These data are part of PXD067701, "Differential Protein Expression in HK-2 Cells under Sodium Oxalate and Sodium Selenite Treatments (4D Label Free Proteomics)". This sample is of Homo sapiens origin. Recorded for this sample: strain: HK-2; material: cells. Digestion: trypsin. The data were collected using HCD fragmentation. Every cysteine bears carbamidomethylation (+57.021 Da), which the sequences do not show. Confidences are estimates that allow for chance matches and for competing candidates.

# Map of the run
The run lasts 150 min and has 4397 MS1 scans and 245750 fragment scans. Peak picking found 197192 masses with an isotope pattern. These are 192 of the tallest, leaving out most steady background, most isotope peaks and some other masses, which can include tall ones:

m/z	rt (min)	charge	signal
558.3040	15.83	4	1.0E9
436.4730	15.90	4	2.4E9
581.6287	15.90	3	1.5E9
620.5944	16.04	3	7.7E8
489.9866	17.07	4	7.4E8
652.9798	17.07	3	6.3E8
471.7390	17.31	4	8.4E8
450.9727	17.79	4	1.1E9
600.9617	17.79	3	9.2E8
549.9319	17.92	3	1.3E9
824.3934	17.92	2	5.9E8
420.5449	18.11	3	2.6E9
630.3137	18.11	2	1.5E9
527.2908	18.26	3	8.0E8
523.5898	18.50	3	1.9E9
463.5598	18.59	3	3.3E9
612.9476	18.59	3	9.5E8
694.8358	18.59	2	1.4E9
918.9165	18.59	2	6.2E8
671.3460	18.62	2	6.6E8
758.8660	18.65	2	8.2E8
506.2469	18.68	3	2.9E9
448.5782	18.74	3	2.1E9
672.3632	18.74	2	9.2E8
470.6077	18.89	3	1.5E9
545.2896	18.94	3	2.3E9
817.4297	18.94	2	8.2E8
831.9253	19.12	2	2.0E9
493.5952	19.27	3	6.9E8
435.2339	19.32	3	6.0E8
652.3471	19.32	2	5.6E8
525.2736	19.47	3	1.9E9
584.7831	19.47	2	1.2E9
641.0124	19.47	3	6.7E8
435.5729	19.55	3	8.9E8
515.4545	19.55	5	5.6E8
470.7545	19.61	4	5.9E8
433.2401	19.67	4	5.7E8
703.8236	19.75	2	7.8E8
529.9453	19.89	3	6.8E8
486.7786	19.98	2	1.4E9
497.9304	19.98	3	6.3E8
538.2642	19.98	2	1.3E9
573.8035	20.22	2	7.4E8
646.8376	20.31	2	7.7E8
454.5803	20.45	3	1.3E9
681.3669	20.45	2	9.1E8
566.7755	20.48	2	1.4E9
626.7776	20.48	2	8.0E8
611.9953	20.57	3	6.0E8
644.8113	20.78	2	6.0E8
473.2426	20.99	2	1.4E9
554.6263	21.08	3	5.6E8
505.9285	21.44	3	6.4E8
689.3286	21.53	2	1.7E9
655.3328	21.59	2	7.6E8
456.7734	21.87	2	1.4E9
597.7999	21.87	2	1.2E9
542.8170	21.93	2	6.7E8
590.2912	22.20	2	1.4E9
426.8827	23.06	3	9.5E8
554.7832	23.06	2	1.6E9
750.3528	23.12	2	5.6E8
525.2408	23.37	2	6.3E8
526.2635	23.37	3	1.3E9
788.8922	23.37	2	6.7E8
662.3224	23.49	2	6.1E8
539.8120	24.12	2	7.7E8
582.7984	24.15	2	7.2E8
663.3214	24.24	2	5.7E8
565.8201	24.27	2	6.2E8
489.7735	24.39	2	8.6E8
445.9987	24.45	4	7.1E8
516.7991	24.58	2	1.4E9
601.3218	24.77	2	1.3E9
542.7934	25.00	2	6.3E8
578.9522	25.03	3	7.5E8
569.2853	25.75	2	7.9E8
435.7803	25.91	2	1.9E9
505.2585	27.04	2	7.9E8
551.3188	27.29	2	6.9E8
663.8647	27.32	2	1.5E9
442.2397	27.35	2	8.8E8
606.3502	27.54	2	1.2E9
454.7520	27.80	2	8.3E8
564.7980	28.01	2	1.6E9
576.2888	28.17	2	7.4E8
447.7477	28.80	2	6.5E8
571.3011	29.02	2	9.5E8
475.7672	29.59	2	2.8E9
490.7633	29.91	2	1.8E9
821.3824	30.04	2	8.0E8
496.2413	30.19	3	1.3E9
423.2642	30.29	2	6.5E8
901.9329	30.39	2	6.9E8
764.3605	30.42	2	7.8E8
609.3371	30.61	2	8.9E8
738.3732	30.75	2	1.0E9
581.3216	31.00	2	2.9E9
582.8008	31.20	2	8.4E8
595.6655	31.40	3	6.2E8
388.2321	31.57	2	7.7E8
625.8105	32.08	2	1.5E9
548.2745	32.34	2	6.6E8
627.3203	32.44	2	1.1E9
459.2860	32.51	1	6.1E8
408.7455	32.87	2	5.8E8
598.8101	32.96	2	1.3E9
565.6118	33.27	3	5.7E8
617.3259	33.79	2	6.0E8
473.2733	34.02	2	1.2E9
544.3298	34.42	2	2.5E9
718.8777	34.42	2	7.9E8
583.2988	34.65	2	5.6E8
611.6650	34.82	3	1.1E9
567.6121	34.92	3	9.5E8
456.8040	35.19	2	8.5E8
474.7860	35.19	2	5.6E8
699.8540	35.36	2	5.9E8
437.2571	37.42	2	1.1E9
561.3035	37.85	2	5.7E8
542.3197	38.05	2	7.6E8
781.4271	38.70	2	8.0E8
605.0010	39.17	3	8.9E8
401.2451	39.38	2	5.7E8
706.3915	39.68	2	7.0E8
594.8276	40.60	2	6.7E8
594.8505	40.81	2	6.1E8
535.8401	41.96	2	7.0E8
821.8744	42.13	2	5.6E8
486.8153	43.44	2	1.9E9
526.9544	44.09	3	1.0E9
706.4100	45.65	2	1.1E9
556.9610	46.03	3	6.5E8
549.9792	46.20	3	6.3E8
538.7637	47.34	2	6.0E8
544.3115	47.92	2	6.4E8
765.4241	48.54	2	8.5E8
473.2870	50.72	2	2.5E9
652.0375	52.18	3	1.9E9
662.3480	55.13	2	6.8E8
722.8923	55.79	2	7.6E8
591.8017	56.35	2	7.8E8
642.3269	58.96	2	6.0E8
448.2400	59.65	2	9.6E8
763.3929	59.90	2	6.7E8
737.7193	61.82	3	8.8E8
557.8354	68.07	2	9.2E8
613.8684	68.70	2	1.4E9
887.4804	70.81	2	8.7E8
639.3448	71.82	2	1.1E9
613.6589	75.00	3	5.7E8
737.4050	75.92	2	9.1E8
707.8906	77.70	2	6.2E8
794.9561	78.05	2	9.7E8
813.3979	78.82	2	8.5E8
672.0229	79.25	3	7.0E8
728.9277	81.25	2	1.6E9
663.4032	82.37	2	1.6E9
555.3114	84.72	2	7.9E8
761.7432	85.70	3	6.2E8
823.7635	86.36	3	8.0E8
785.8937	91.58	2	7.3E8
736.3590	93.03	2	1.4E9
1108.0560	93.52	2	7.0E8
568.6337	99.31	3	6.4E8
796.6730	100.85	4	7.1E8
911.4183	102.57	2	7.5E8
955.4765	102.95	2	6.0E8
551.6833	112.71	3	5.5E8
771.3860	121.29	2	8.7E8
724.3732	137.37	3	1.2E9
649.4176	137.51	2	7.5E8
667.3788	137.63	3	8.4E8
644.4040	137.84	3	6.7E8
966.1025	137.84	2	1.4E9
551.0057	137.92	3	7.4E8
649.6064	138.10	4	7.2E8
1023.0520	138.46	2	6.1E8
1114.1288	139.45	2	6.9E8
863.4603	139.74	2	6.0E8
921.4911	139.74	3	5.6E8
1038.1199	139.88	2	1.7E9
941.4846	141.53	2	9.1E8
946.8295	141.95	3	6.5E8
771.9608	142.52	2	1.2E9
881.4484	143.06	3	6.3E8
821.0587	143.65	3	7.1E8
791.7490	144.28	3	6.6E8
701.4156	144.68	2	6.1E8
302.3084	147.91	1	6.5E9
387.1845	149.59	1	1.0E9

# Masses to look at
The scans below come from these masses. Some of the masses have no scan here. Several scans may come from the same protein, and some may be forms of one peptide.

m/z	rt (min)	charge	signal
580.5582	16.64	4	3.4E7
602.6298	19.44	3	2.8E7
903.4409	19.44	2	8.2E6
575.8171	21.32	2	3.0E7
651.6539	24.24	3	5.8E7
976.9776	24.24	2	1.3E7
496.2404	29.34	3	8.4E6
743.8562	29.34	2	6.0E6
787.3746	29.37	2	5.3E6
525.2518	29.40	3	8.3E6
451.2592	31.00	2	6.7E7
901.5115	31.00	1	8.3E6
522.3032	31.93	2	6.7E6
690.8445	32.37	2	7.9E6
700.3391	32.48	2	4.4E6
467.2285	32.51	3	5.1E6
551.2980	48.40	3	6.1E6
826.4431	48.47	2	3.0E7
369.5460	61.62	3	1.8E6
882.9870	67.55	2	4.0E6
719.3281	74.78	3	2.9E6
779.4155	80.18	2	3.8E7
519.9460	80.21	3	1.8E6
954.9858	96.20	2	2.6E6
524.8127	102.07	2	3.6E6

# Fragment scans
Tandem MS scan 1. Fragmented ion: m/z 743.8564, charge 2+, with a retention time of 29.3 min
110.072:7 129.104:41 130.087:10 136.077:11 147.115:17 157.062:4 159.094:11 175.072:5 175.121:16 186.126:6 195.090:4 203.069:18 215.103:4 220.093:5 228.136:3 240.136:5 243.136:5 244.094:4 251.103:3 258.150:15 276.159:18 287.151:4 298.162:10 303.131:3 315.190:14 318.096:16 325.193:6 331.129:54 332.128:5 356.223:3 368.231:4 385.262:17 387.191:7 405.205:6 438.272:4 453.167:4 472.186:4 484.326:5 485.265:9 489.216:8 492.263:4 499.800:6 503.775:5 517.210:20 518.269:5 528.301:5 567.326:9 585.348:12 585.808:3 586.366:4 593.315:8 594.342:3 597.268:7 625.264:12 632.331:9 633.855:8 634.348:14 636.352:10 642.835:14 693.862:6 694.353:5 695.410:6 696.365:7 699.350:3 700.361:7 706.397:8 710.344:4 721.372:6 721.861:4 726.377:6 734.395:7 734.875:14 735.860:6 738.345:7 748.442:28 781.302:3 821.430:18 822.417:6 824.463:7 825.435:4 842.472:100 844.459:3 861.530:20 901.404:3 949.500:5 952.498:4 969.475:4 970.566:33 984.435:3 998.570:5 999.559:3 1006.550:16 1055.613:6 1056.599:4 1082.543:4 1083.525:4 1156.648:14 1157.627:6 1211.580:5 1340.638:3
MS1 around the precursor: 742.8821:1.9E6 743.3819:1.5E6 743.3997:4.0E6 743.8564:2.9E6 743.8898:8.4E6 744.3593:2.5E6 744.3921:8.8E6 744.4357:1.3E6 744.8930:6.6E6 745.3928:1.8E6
Rank 1: SDDYGKDLTSVMR (good, 90%)
Protein: Spectrin beta chain, non-erythrocytic 1 (SPTBN1, Q01082)
Marked peaks: 821.430 y7, 203.069 b2, 175.121 y1, 1006.550 y9, 318.096 b3, 136.077 imm. Y, 593.315 y5, 706.397 y6, 489.216 b9-H2O++, 503.775 y9++, 175.072 a2, 949.500 y8, 492.263 y4, 781.302 b7

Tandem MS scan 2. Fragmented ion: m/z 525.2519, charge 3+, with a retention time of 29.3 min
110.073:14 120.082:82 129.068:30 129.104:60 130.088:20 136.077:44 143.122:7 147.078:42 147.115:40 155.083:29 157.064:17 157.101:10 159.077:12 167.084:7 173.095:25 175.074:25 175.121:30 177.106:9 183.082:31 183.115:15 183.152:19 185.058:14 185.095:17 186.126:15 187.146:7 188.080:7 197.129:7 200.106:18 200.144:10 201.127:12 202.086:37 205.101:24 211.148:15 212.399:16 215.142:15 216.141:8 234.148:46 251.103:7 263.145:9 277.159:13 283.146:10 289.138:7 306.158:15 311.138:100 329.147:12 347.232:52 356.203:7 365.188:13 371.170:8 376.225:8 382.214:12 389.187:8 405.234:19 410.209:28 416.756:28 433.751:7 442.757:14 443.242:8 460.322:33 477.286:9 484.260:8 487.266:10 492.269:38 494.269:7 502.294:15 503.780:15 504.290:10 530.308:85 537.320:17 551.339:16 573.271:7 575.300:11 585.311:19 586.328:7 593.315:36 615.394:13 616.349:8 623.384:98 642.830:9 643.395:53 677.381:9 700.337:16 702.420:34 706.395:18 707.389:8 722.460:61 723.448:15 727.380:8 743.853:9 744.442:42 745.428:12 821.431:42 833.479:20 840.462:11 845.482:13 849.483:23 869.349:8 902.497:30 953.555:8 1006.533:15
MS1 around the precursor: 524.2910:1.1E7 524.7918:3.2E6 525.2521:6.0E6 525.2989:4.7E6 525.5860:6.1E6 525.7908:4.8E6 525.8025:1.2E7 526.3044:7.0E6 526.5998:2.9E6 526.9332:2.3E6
Compared with scan 1, the neutral mass is about 87.04 Da heavier. Recurring here: that scan's y1, y4, y5, y6, y7, y9 and y9++.
Rank 1: SSDDYGKDLTSVMR (firm, 99%)
Protein: Spectrin beta chain, non-erythrocytic 1 (SPTBN1, Q01082)
Marked peaks: 136.077 imm. Y, 147.078 a2, 821.431 y7, 492.269 y4, 593.315 y5, 175.121 y1, 175.074 b2, 585.311 y10++, 405.234 y3, 706.395 y6, 157.064 b2-H2O, 700.337 y12++, 306.158 y2, 503.780 y9++, 1006.533 y9, 575.300 y5-H2O, 743.853 y13++, 642.830 y11++, 289.138 y2-NH3

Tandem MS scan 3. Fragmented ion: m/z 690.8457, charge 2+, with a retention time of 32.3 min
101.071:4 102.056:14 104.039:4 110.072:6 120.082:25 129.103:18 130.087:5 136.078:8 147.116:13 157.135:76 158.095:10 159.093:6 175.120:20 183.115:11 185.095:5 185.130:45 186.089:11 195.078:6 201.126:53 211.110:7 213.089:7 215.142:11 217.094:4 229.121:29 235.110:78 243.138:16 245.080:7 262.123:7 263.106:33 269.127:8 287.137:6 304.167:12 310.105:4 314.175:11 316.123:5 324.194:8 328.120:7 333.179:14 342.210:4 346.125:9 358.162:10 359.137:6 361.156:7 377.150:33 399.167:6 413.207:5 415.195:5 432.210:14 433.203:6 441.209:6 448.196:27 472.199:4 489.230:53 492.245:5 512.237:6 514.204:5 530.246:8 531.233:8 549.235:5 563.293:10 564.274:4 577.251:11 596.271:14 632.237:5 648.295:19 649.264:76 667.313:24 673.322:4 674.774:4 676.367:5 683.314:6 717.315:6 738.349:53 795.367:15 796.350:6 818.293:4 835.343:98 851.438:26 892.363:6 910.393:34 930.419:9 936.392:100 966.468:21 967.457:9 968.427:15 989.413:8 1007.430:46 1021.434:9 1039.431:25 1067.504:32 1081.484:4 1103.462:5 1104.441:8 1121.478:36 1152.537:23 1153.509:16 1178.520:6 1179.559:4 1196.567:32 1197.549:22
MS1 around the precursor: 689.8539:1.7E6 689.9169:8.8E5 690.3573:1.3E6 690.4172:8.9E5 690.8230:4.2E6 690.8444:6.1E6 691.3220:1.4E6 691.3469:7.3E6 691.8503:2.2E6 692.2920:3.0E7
Rank 1: AIETDIAAYEER (firm, 99%)
Protein: Spectrin beta chain, non-erythrocytic 1 (SPTBN1, Q01082)
Marked peaks: 157.135 a2, 738.349 y6, 185.130 b2, 1196.567 y10, 1067.504 y9, 851.438 y7, 667.313 y5, 966.468 y8, 175.120 y1, 596.271 y4, 102.056 imm. E, 304.167 y2, 314.175 b3, 158.095 y1-NH3, 346.125 internal-ETD, 136.078 imm. Y, 530.246 b5, 328.120 internal-ETD-H2O, 361.156 y6-NH3++, 1178.520 y10-H2O, 433.203 y3, 512.237 b5-H2O, 287.137 y2-NH3, 415.195 y3-H2O

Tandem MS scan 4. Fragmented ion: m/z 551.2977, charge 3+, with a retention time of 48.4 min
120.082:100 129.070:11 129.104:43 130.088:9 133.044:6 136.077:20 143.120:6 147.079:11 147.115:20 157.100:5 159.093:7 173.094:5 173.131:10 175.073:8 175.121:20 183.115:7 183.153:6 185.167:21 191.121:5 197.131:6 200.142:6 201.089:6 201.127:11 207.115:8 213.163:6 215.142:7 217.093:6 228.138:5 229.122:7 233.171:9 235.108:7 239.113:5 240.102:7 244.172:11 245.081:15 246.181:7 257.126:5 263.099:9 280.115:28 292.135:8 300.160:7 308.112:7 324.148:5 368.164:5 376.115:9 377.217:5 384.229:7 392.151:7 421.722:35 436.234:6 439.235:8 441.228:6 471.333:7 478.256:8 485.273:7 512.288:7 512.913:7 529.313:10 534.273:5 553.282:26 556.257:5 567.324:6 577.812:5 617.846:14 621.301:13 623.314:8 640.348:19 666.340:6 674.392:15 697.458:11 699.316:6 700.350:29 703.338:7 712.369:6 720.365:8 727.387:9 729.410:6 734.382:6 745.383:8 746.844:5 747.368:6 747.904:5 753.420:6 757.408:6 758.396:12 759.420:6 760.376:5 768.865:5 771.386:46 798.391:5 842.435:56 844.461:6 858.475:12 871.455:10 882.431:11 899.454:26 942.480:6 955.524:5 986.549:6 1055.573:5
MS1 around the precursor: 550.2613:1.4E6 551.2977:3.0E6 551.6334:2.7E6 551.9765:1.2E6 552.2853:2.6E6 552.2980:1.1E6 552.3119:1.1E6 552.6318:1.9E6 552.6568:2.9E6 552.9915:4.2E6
Rank 1: VGVQQQLQAFNTYR (firm, 99%)
Protein: Spectrin beta chain, non-erythrocytic 1 (SPTBN1, Q01082)
Marked peaks: 120.082 imm. F, 771.386 y6, 129.104 a2, 700.350 y5, 899.454 y7, 553.282 y4, 136.077 imm. Y, 175.121 y1, 640.348 b6, 882.431 y7-NH3, 439.235 y3, 623.314 b6-NH3, 512.288 b5, 384.229 b4, 441.228 y7-H2O++, 157.100 b2

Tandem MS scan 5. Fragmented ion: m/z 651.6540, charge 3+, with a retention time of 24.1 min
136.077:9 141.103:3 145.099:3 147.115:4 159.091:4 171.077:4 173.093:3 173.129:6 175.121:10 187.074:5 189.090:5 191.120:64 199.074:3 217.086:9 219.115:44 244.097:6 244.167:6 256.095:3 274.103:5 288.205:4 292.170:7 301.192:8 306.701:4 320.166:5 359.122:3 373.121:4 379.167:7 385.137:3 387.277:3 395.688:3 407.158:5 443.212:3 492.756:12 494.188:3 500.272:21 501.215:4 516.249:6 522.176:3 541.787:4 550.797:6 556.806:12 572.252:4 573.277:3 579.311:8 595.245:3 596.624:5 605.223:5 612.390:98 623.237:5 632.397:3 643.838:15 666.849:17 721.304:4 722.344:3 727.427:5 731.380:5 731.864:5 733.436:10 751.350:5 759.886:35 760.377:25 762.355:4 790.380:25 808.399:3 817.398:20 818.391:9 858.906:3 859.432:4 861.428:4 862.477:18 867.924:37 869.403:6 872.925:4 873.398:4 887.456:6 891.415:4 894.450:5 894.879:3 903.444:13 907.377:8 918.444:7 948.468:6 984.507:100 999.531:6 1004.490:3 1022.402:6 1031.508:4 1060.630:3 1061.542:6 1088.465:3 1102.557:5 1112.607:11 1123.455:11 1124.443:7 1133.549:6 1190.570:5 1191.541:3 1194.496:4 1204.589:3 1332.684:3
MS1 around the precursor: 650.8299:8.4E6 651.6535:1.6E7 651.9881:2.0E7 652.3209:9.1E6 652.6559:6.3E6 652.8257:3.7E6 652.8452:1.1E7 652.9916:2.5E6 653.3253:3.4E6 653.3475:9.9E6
Rank 1: FATDGEGYKPCDPQVIR (firm, 99%)
Protein: Spectrin beta chain, non-erythrocytic 1 (SPTBN1, Q01082)
Marked peaks: 984.507 y8, 612.390 y5, 191.120 a2, 219.115 b2, 867.924 y15++, 759.886 y13++, 817.398 y14++, 666.849 y11++, 903.444 y16++, 492.756 y8++, 556.806 y9++, 1112.607 y9, 175.121 y1, 217.086 internal-TD, 136.077 imm. Y, 292.170 a3, 887.456 y7, 244.097 internal-GEG, 320.166 b3, 894.450 y16-H2O++, 731.380 y12++, 187.074 internal-GE, 189.090 internal-TD-CO, 727.427 y6, 373.121 internal-PCD, 288.205 y2, 306.701 y5++, 173.093 internal-AT, 858.906 y15-H2O++, 359.122 internal-DGEG, 1332.684 y11, 199.074 internal-TD-H2O, 387.277 y3, 808.399 y14-H2O++, 145.099 internal-AT-CO

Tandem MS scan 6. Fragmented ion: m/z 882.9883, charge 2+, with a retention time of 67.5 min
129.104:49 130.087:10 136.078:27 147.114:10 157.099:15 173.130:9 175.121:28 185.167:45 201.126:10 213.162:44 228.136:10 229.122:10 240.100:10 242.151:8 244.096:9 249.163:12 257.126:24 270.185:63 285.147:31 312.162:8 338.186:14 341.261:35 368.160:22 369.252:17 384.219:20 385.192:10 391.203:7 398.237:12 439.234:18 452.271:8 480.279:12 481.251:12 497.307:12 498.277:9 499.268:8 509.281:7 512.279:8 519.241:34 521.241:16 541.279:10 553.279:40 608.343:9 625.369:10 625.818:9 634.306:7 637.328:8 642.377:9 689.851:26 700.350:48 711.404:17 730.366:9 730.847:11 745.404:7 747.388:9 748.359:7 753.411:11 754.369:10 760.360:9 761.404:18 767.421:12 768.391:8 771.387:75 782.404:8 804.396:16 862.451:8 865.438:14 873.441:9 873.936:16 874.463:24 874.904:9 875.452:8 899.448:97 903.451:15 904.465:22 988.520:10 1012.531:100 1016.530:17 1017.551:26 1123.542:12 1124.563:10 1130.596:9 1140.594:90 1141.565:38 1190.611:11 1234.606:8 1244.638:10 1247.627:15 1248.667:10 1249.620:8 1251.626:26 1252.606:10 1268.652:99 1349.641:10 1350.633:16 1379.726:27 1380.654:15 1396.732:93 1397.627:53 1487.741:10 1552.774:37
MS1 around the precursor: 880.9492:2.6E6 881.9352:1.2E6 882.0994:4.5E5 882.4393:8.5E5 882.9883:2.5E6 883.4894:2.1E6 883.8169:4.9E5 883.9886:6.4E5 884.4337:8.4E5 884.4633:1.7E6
Relative to scan 4, the neutral mass is about 113.09 Da heavier. Recurring here: scan 4's y1, y3, y4, y5, y6 and y7. Shifted by that mass: that scan's b2 to 270.185 (b3 here), b4 to 497.307 (b5 here), b5 to 625.369 (b6 here).
Rank 1: LVGVQQQLQAFNTYR (firm, 99%)
Protein: Spectrin beta chain, non-erythrocytic 1 (SPTBN1, Q01082)
Marked peaks: 1012.531 y8, 1268.652 y10, 899.448 y7, 1396.732 y11, 1140.594 y9, 771.387 y6, 270.185 b3, 129.104 internal-VG-CO, 700.350 y5, 185.167 a2, 213.162 b2, 553.279 y4, 341.261 a4, 175.121 y1, 136.078 imm. Y, 689.851 y11-H2O++, 1251.626 y10-NH3, 874.463 p-NH3++, 257.126 internal-QQ, 439.234 y3, 369.252 b4, 157.099 internal-VG, 338.186 y2, 497.307 b5, 480.279 b5-NH3, 754.369 y6-NH3, 228.136 internal-VQ, 625.369 b6, 608.343 b6-NH3, 625.818 y10-H2O++, 768.391 y13-NH3++, 242.151 internal-QL

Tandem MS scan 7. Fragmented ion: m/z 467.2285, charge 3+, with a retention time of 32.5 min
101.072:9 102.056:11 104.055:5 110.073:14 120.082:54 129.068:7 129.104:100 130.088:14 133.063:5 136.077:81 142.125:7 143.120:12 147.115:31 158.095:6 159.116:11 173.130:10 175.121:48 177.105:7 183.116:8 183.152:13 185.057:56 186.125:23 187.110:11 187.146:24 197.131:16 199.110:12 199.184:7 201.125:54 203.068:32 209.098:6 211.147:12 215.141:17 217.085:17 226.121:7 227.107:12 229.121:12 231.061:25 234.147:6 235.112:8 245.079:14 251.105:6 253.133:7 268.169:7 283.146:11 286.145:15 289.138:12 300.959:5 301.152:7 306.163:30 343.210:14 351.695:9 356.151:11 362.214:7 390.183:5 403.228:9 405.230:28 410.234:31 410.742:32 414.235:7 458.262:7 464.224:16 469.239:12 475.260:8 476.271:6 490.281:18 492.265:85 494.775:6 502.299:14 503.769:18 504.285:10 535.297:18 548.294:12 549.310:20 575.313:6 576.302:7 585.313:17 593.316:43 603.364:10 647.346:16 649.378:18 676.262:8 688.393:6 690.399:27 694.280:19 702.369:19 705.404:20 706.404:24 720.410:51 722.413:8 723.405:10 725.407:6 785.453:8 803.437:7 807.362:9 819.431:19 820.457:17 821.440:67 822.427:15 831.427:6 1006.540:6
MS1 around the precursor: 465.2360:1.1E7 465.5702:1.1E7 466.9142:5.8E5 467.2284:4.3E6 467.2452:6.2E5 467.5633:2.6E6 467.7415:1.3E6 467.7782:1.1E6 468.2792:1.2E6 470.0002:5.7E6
Compared with scan 1, the neutral mass is about 87.03 Da lighter. The peaks in common include scan 1's y1, y4, y5, y6, y7, y9 and y9++. Moved by the same mass: scan 1's b3 to 231.061 (b2 here), b7 to 694.280 (b6 here).
Rank 1: DDYGKDLTSVMR (firm, 99%)
Protein: Spectrin beta chain, non-erythrocytic 1 (SPTBN1, Q01082)
Marked peaks: 492.265 y4, 136.077 imm. Y, 821.440 y7, 175.121 y1, 593.316 y5, 203.068 a2, 306.163 y2, 405.230 y3, 231.061 b2, 706.404 y6, 694.280 b6, 503.769 y9++, 585.313 y10++, 289.138 y2-NH3, 807.362 b7, 475.260 y8++, 676.262 b6-H2O, 576.302 y10-H2O++, 301.152 internal-GKD, 575.313 y5-H2O, 1006.540 y9, 688.393 y6-H2O, 494.775 y9-H2O++, 158.095 y1-NH3, 104.055 imm. M

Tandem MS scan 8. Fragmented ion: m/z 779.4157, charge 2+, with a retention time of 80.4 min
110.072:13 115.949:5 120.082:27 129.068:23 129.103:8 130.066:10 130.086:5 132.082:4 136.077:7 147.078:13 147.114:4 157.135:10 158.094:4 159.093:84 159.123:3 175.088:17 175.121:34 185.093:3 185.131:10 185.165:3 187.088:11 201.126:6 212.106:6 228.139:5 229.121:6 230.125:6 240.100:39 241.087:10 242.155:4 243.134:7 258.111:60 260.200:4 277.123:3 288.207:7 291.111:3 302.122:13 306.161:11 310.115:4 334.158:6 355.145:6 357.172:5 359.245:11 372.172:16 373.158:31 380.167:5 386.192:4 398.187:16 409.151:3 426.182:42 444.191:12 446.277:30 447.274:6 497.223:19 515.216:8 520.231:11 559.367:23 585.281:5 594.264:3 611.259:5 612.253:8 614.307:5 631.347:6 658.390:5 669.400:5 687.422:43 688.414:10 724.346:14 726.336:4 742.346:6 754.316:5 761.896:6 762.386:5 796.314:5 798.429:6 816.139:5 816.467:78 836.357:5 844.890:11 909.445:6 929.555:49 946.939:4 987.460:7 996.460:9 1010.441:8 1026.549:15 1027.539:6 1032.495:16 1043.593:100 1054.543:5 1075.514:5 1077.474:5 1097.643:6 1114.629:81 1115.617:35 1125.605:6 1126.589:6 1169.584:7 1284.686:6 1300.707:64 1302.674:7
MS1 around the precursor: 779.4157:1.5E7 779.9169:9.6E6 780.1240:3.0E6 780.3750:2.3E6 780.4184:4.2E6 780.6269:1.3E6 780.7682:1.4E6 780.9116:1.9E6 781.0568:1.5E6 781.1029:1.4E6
Rank 1: EQWANLEQLSAIR (firm, 99%)
Protein: Spectrin beta chain, non-erythrocytic 1 (SPTBN1, Q01082)
Marked peaks: 1043.593 y9, 159.093 imm. W, 1114.629 y10, 816.467 y7, 1300.707 y11, 258.111 b2, 929.555 y8, 687.422 y6, 426.182 b3-H2O, 240.100 b2-H2O, 175.121 y1, 446.277 y4, 559.367 y5, 497.223 b4-H2O, 372.172 internal-WAN, 724.346 b6-H2O, 444.191 b3, 359.245 y3, 241.087 b2-NH3, 157.135 internal-AI-CO, 185.131 internal-AI, 612.253 b5-NH3, 288.207 y2, 243.134 internal-LE, 742.346 b6, 201.126 internal-LS, 611.259 b5-H2O, 669.400 y6-H2O, 228.139 internal-NL, 158.094 y1-NH3

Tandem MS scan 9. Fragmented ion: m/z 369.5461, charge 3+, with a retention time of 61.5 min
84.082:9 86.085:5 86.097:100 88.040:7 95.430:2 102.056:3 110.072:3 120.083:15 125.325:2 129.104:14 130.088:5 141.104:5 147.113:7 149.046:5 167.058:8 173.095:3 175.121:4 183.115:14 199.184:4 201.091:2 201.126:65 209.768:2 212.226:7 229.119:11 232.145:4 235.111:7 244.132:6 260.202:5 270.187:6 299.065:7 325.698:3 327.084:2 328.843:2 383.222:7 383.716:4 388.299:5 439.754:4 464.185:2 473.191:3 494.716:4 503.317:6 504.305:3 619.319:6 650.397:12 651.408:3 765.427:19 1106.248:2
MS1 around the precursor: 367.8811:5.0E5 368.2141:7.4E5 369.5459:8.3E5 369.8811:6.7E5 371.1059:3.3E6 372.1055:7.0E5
Rank 1: DLIDFDKLK (firm, 99%)
Protein: Spectrin beta chain, non-erythrocytic 1 (SPTBN1, Q01082) (or a close relative)
Marked peaks: 86.097 imm. L/I, 201.126 a2, 765.427 y6, 120.083 imm. F, 129.104 y1-H2O, 650.397 y5, 229.119 b2, 84.082 imm. K-NH3, 88.040 a1, 147.113 y1, 503.317 y4, 244.132 internal-DK, 130.088 y1-NH3, 260.202 y2, 388.299 y3, 439.754 y7++, 325.698 y5++

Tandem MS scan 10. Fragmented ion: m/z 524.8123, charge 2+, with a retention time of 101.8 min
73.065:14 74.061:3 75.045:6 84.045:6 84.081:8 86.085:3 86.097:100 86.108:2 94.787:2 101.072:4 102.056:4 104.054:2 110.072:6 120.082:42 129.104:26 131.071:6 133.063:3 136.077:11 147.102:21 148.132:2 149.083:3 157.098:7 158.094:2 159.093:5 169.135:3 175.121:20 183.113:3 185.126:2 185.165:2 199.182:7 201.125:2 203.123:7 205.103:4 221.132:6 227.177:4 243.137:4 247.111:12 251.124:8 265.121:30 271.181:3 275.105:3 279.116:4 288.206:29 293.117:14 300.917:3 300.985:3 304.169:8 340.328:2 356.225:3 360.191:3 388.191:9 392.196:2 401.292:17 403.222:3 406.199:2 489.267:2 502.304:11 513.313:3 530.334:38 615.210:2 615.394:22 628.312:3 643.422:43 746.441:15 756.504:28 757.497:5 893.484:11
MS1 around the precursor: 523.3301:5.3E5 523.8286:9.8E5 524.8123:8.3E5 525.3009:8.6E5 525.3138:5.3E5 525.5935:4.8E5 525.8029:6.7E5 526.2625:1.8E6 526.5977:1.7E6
Rank 1: EYLLELLR (firm, 99%)
Protein: Spectrin beta chain, non-erythrocytic 1 (SPTBN1, Q01082)
Marked peaks: 86.097 imm. L/I, 643.422 y5, 530.334 y4, 265.121 a2, 288.206 y2, 756.504 y6, 175.121 y1, 401.292 y3, 293.117 b2, 136.077 imm. Y, 388.191 b3-H2O, 199.182 internal-LL-CO, 84.045 imm. E-H2O, 102.056 a1, 243.137 internal-LE, 227.177 internal-LL, 356.225 internal-LLE, 271.181 y2-NH3, 275.105 b2-H2O, 513.313 y4-NH3, 406.199 b3, 158.094 y1-NH3

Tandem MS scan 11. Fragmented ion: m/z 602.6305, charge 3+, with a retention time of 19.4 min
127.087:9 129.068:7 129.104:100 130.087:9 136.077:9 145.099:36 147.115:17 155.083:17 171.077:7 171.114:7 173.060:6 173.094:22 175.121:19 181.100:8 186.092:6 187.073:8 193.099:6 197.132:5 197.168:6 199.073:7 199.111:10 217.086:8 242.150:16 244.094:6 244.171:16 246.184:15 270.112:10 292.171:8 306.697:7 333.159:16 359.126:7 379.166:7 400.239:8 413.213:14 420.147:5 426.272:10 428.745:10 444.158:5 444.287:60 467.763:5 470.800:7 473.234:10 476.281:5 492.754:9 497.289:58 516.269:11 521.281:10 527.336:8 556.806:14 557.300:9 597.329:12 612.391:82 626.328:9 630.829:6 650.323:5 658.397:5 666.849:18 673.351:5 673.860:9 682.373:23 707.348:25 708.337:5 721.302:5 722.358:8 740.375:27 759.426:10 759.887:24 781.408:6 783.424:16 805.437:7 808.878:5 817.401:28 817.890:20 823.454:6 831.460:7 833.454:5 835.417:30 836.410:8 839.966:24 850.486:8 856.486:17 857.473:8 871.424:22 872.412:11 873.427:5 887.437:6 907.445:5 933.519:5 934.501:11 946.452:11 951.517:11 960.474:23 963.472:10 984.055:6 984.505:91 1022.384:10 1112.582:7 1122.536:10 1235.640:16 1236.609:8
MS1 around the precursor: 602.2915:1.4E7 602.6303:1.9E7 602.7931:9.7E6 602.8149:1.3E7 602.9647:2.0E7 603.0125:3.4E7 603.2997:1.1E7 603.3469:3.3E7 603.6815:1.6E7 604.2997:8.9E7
Against scan 5, this peptide measures about 147.07 Da lighter. Recurring here: that scan's y5++, y7, y8, y8++, y9++, y11++, y13++ and y14++. Shifted by that mass: scan 5's b3 to 173.094 (b2 here).
Rank 1: ATDGEGYKPCDPQVIR (firm, 99%)
Protein: Spectrin beta chain, non-erythrocytic 1 (SPTBN1, Q01082)
Marked peaks: 984.505 y8, 612.391 y5, 145.099 a2, 817.401 y14++, 759.887 y13++, 173.094 b2, 175.121 y1, 666.849 y11++, 155.083 b2-H2O, 556.806 y9++, 270.112 b3-H2O, 136.077 imm. Y, 492.754 y8++, 722.358 y12-H2O++, 1112.582 y9, 306.697 y5++, 359.126 internal-DGEG, 244.094 internal-GEG, 887.437 y7, 808.878 y14-NH3++

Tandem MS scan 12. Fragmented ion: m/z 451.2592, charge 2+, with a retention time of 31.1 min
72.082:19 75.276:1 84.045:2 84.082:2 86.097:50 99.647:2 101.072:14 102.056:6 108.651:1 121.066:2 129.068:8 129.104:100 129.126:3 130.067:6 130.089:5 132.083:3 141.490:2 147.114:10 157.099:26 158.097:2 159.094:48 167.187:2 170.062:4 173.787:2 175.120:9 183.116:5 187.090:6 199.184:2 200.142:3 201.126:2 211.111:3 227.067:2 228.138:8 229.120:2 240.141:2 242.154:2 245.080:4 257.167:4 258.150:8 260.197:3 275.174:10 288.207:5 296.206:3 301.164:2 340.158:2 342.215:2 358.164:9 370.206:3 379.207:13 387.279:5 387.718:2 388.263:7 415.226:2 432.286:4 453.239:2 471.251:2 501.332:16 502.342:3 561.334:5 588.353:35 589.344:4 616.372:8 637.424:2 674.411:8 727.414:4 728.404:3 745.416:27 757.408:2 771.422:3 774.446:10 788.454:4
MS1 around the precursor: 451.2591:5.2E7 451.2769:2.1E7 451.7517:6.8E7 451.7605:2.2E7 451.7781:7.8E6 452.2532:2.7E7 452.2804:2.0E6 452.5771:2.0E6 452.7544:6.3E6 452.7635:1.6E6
Rank 1: GVEDLLQK (firm, 99%)
Protein: Spectrin beta chain, non-erythrocytic 1 (SPTBN1, Q01082)
Marked peaks: 129.104 a2, 86.097 imm. L/I, 745.416 y6, 157.099 b2, 72.082 imm. V, 101.072 imm. Q, 275.174 y2, 147.114 y1, 358.164 internal-EDL, 258.150 a3, 616.372 y5, 388.263 y3, 102.056 imm. E, 130.089 y1-NH3, 245.080 internal-ED, 211.111 internal-VE-H2O, 229.120 internal-VE, 84.082 imm. K-NH3, 242.154 internal-LQ, 471.251 internal-EDLL, 84.045 imm. E-H2O, 201.126 internal-VE-CO, 227.067 internal-ED-H2O

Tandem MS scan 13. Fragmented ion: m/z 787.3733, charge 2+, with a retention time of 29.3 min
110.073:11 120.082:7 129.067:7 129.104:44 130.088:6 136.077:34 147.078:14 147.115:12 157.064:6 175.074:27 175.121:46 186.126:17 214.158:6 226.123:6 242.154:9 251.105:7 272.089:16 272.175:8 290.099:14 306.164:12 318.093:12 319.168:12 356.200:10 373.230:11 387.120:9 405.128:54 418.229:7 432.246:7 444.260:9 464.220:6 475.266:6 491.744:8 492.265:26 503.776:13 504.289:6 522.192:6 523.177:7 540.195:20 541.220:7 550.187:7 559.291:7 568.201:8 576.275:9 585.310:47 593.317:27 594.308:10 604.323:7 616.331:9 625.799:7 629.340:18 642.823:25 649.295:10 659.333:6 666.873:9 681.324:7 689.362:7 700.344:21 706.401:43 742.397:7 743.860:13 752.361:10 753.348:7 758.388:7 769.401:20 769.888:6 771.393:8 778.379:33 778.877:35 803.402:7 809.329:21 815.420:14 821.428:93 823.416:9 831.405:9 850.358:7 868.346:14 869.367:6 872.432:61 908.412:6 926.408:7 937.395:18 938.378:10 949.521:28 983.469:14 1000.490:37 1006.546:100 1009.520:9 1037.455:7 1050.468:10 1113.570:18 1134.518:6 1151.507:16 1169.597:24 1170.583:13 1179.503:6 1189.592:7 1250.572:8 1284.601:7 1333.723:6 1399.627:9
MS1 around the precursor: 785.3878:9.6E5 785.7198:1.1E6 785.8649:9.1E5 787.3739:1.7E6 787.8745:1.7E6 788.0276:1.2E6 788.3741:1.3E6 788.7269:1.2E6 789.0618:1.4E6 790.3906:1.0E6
Same neutral mass as scan 2, at another charge and at about the same time. The peaks in common include that scan's y6, y7, y9, y9++, y10++, y11++, y12++ and y13++.
Rank 1: SSDDYGKDLTSVMR (firm, 99%)
Protein: Spectrin beta chain, non-erythrocytic 1 (SPTBN1, Q01082)
Marked peaks: 1006.546 y9, 821.428 y7, 405.128 b4, 585.310 y10++, 175.121 y1, 706.401 y6, 778.877 p-H2O++ iso1, 136.077 imm. Y, 778.379 p-H2O++, 949.521 y8, 593.317 y5, 175.074 b2, 492.265 y4, 642.823 y11++, 1169.597 y10, 700.344 y12++, 186.126 internal-GK, 272.089 b3-H2O, 1151.507 b11-H2O, 147.078 a2, 868.346 b8, 290.099 b3, 743.860 y13++, 503.776 y9++, 306.164 y2, 387.120 b4-H2O, 1399.627 b13, 1250.572 b12-H2O, 568.201 b5, 625.799 b12-H2O++, 689.362 y6-NH3, 550.187 b5-H2O, 475.266 y8++, 157.064 b2-H2O, 464.220 internal-DYGK

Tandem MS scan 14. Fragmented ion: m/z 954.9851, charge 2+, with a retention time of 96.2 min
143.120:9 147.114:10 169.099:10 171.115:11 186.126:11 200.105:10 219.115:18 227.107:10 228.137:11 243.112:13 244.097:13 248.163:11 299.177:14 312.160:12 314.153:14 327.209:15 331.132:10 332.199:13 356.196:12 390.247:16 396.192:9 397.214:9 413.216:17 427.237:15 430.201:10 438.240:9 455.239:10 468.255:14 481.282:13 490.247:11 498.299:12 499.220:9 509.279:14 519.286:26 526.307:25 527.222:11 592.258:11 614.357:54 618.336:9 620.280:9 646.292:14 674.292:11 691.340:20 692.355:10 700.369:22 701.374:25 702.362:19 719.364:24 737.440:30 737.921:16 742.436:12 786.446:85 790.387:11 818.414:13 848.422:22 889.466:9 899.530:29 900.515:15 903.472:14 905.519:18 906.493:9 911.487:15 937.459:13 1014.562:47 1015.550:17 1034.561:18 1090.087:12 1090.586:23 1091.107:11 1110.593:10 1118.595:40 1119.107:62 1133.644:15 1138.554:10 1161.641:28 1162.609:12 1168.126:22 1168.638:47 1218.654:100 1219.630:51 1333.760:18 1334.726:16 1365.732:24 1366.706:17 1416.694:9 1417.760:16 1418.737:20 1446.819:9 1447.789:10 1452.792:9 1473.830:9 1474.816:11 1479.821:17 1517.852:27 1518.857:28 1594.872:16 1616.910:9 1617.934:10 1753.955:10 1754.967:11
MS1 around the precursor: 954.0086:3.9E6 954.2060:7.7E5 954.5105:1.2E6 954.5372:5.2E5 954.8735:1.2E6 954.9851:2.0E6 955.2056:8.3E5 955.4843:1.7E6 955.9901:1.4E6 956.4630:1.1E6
Rank 1: VSQDNFGFDLPAVEAATK (firm, 99%)
Protein: Spectrin beta chain, non-erythrocytic 1 (SPTBN1, Q01082)
Marked peaks: 1218.654 y12, 786.446 y8, 1014.562 y10, 899.530 y9, 1161.641 y11, 519.286 y5, 1365.732 y13, 390.247 y4, 527.222 b5-NH3, 674.292 b6-NH3, 248.163 y2, 147.114 y1, 169.099 b2-H2O, 430.201 b4

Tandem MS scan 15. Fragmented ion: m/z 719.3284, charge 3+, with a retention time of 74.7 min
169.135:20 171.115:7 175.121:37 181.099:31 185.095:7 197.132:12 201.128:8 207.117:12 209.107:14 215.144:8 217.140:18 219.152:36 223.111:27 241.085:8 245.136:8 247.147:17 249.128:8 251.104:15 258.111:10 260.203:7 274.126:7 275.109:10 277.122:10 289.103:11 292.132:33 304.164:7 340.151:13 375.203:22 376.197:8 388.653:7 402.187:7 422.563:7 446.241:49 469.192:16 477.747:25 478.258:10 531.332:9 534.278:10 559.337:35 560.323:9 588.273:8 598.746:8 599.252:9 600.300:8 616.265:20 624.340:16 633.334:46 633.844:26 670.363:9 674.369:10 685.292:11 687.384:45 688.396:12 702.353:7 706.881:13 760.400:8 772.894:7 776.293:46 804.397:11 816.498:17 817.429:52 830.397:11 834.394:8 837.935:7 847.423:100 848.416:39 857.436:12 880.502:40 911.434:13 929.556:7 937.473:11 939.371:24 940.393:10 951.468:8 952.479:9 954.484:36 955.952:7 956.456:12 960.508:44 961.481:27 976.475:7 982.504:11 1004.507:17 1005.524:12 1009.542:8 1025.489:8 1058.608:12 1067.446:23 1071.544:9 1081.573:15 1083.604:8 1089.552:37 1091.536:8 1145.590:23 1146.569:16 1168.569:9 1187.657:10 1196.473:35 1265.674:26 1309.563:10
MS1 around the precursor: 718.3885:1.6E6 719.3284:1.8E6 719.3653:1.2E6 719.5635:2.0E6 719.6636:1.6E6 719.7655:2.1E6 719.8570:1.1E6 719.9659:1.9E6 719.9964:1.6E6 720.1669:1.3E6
Rank 1: AHMEFCYQELCQLAAER (firm, 99%)
Protein: Spectrin beta chain, non-erythrocytic 1 (SPTBN1, Q01082)
Marked peaks: 847.423 y7, 446.241 y4, 776.293 b6, 687.384 y6, 960.508 y8, 1089.552 y9, 175.121 y1, 559.337 y5, 1196.473 b9, 939.371 b7, 375.203 y3, 616.265 b5, 469.192 b4, 209.107 b2, 340.151 b3, 830.397 y7-NH3, 1309.563 b10, 670.363 y6-NH3, 599.252 b9++ iso1, 1071.544 y9-H2O, 598.746 b9++, 600.300 y10-H2O++, 402.187 internal-LCQ, 304.164 y2, 388.653 b6++

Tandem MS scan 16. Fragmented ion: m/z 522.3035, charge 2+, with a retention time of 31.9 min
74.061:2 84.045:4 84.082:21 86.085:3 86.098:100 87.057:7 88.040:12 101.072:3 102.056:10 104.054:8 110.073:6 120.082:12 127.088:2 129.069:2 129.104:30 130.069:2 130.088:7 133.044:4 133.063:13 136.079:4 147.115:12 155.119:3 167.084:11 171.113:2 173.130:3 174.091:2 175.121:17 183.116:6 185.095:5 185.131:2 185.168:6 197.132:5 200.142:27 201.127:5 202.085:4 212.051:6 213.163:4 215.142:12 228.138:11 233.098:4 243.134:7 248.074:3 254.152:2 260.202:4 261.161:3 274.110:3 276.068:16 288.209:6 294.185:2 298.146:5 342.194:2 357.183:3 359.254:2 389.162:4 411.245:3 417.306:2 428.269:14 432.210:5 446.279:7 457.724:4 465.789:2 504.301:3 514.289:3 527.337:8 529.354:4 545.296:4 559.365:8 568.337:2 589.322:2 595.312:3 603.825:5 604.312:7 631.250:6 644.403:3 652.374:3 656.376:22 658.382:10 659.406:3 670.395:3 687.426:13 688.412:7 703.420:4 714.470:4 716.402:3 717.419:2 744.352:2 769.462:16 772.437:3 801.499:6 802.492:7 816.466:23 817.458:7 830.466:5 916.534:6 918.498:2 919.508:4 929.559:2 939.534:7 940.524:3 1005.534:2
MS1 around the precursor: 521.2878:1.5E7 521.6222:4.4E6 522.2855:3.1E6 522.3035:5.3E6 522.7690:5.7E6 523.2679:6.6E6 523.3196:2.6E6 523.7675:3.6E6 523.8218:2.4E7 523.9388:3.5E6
Compared with scan 8, this peptide measures about 514.22 Da lighter. The peaks in common include that scan's y1, y2, y4, y5, y6, y7 and y8.
Rank 1: NLEQLSAIR (firm, 99%)
Protein: Spectrin beta chain, non-erythrocytic 1 (SPTBN1, Q01082)
Marked peaks: 86.098 imm. L/I, 200.142 a2, 816.466 y7, 175.121 y1, 428.269 y4-H2O, 687.426 y6, 228.138 b2, 102.056 imm. E, 559.365 y5, 87.057 a1, 446.279 y4, 288.209 y2, 84.045 imm. E-H2O, 101.072 imm. Q, 357.183 b3, 670.395 y6-NH3, 929.559 y8

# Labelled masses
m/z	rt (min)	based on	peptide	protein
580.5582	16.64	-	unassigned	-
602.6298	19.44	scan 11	ATDGEGYKPCDPQVIR	SPTBN1
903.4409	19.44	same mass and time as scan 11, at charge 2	ATDGEGYKPCDPQVIR	SPTBN1
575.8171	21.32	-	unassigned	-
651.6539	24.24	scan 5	FATDGEGYKPCDPQVIR	SPTBN1
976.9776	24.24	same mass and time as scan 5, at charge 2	FATDGEGYKPCDPQVIR	SPTBN1
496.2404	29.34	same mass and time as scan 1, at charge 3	SDDYGKDLTSVMR	SPTBN1
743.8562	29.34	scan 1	SDDYGKDLTSVMR	SPTBN1
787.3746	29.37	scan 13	SSDDYGKDLTSVMR	SPTBN1
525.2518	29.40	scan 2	SSDDYGKDLTSVMR	SPTBN1
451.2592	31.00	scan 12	GVEDLLQK	SPTBN1
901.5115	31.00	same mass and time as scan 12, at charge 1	GVEDLLQK	SPTBN1
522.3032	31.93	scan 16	NLEQLSAIR	SPTBN1
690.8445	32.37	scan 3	AIETDIAAYEER	SPTBN1
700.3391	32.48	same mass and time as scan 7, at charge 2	DDYGKDLTSVMR	SPTBN1
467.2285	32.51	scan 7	DDYGKDLTSVMR	SPTBN1
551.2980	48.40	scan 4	VGVQQQLQAFNTYR	SPTBN1
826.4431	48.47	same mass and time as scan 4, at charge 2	VGVQQQLQAFNTYR	SPTBN1
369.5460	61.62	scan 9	DLIDFDKLK	SPTBN1 (or a close relative)
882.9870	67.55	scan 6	LVGVQQQLQAFNTYR	SPTBN1
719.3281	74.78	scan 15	AHMEFCYQELCQLAAER	SPTBN1
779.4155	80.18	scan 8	EQWANLEQLSAIR	SPTBN1
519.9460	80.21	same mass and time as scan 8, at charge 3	EQWANLEQLSAIR	SPTBN1
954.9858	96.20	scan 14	VSQDNFGFDLPAVEAATK	SPTBN1
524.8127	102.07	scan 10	EYLLELLR	SPTBN1

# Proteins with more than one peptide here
- Scans 1, 2, 3, 4, 5, 6, 7, 8, 9, 10, 11, 12, 13, 14, 15 and 16: 15 peptides of Spectrin beta chain, non-erythrocytic 1 (SPTBN1, Q01082). These scans cover residues 218-226, 334-348, 445-462, 466-477, 511-518, 562-569, 594-610, 614-630, 662-675 and 724-736 of its 2364 residues. 1 of the peptides could also come from a close relative.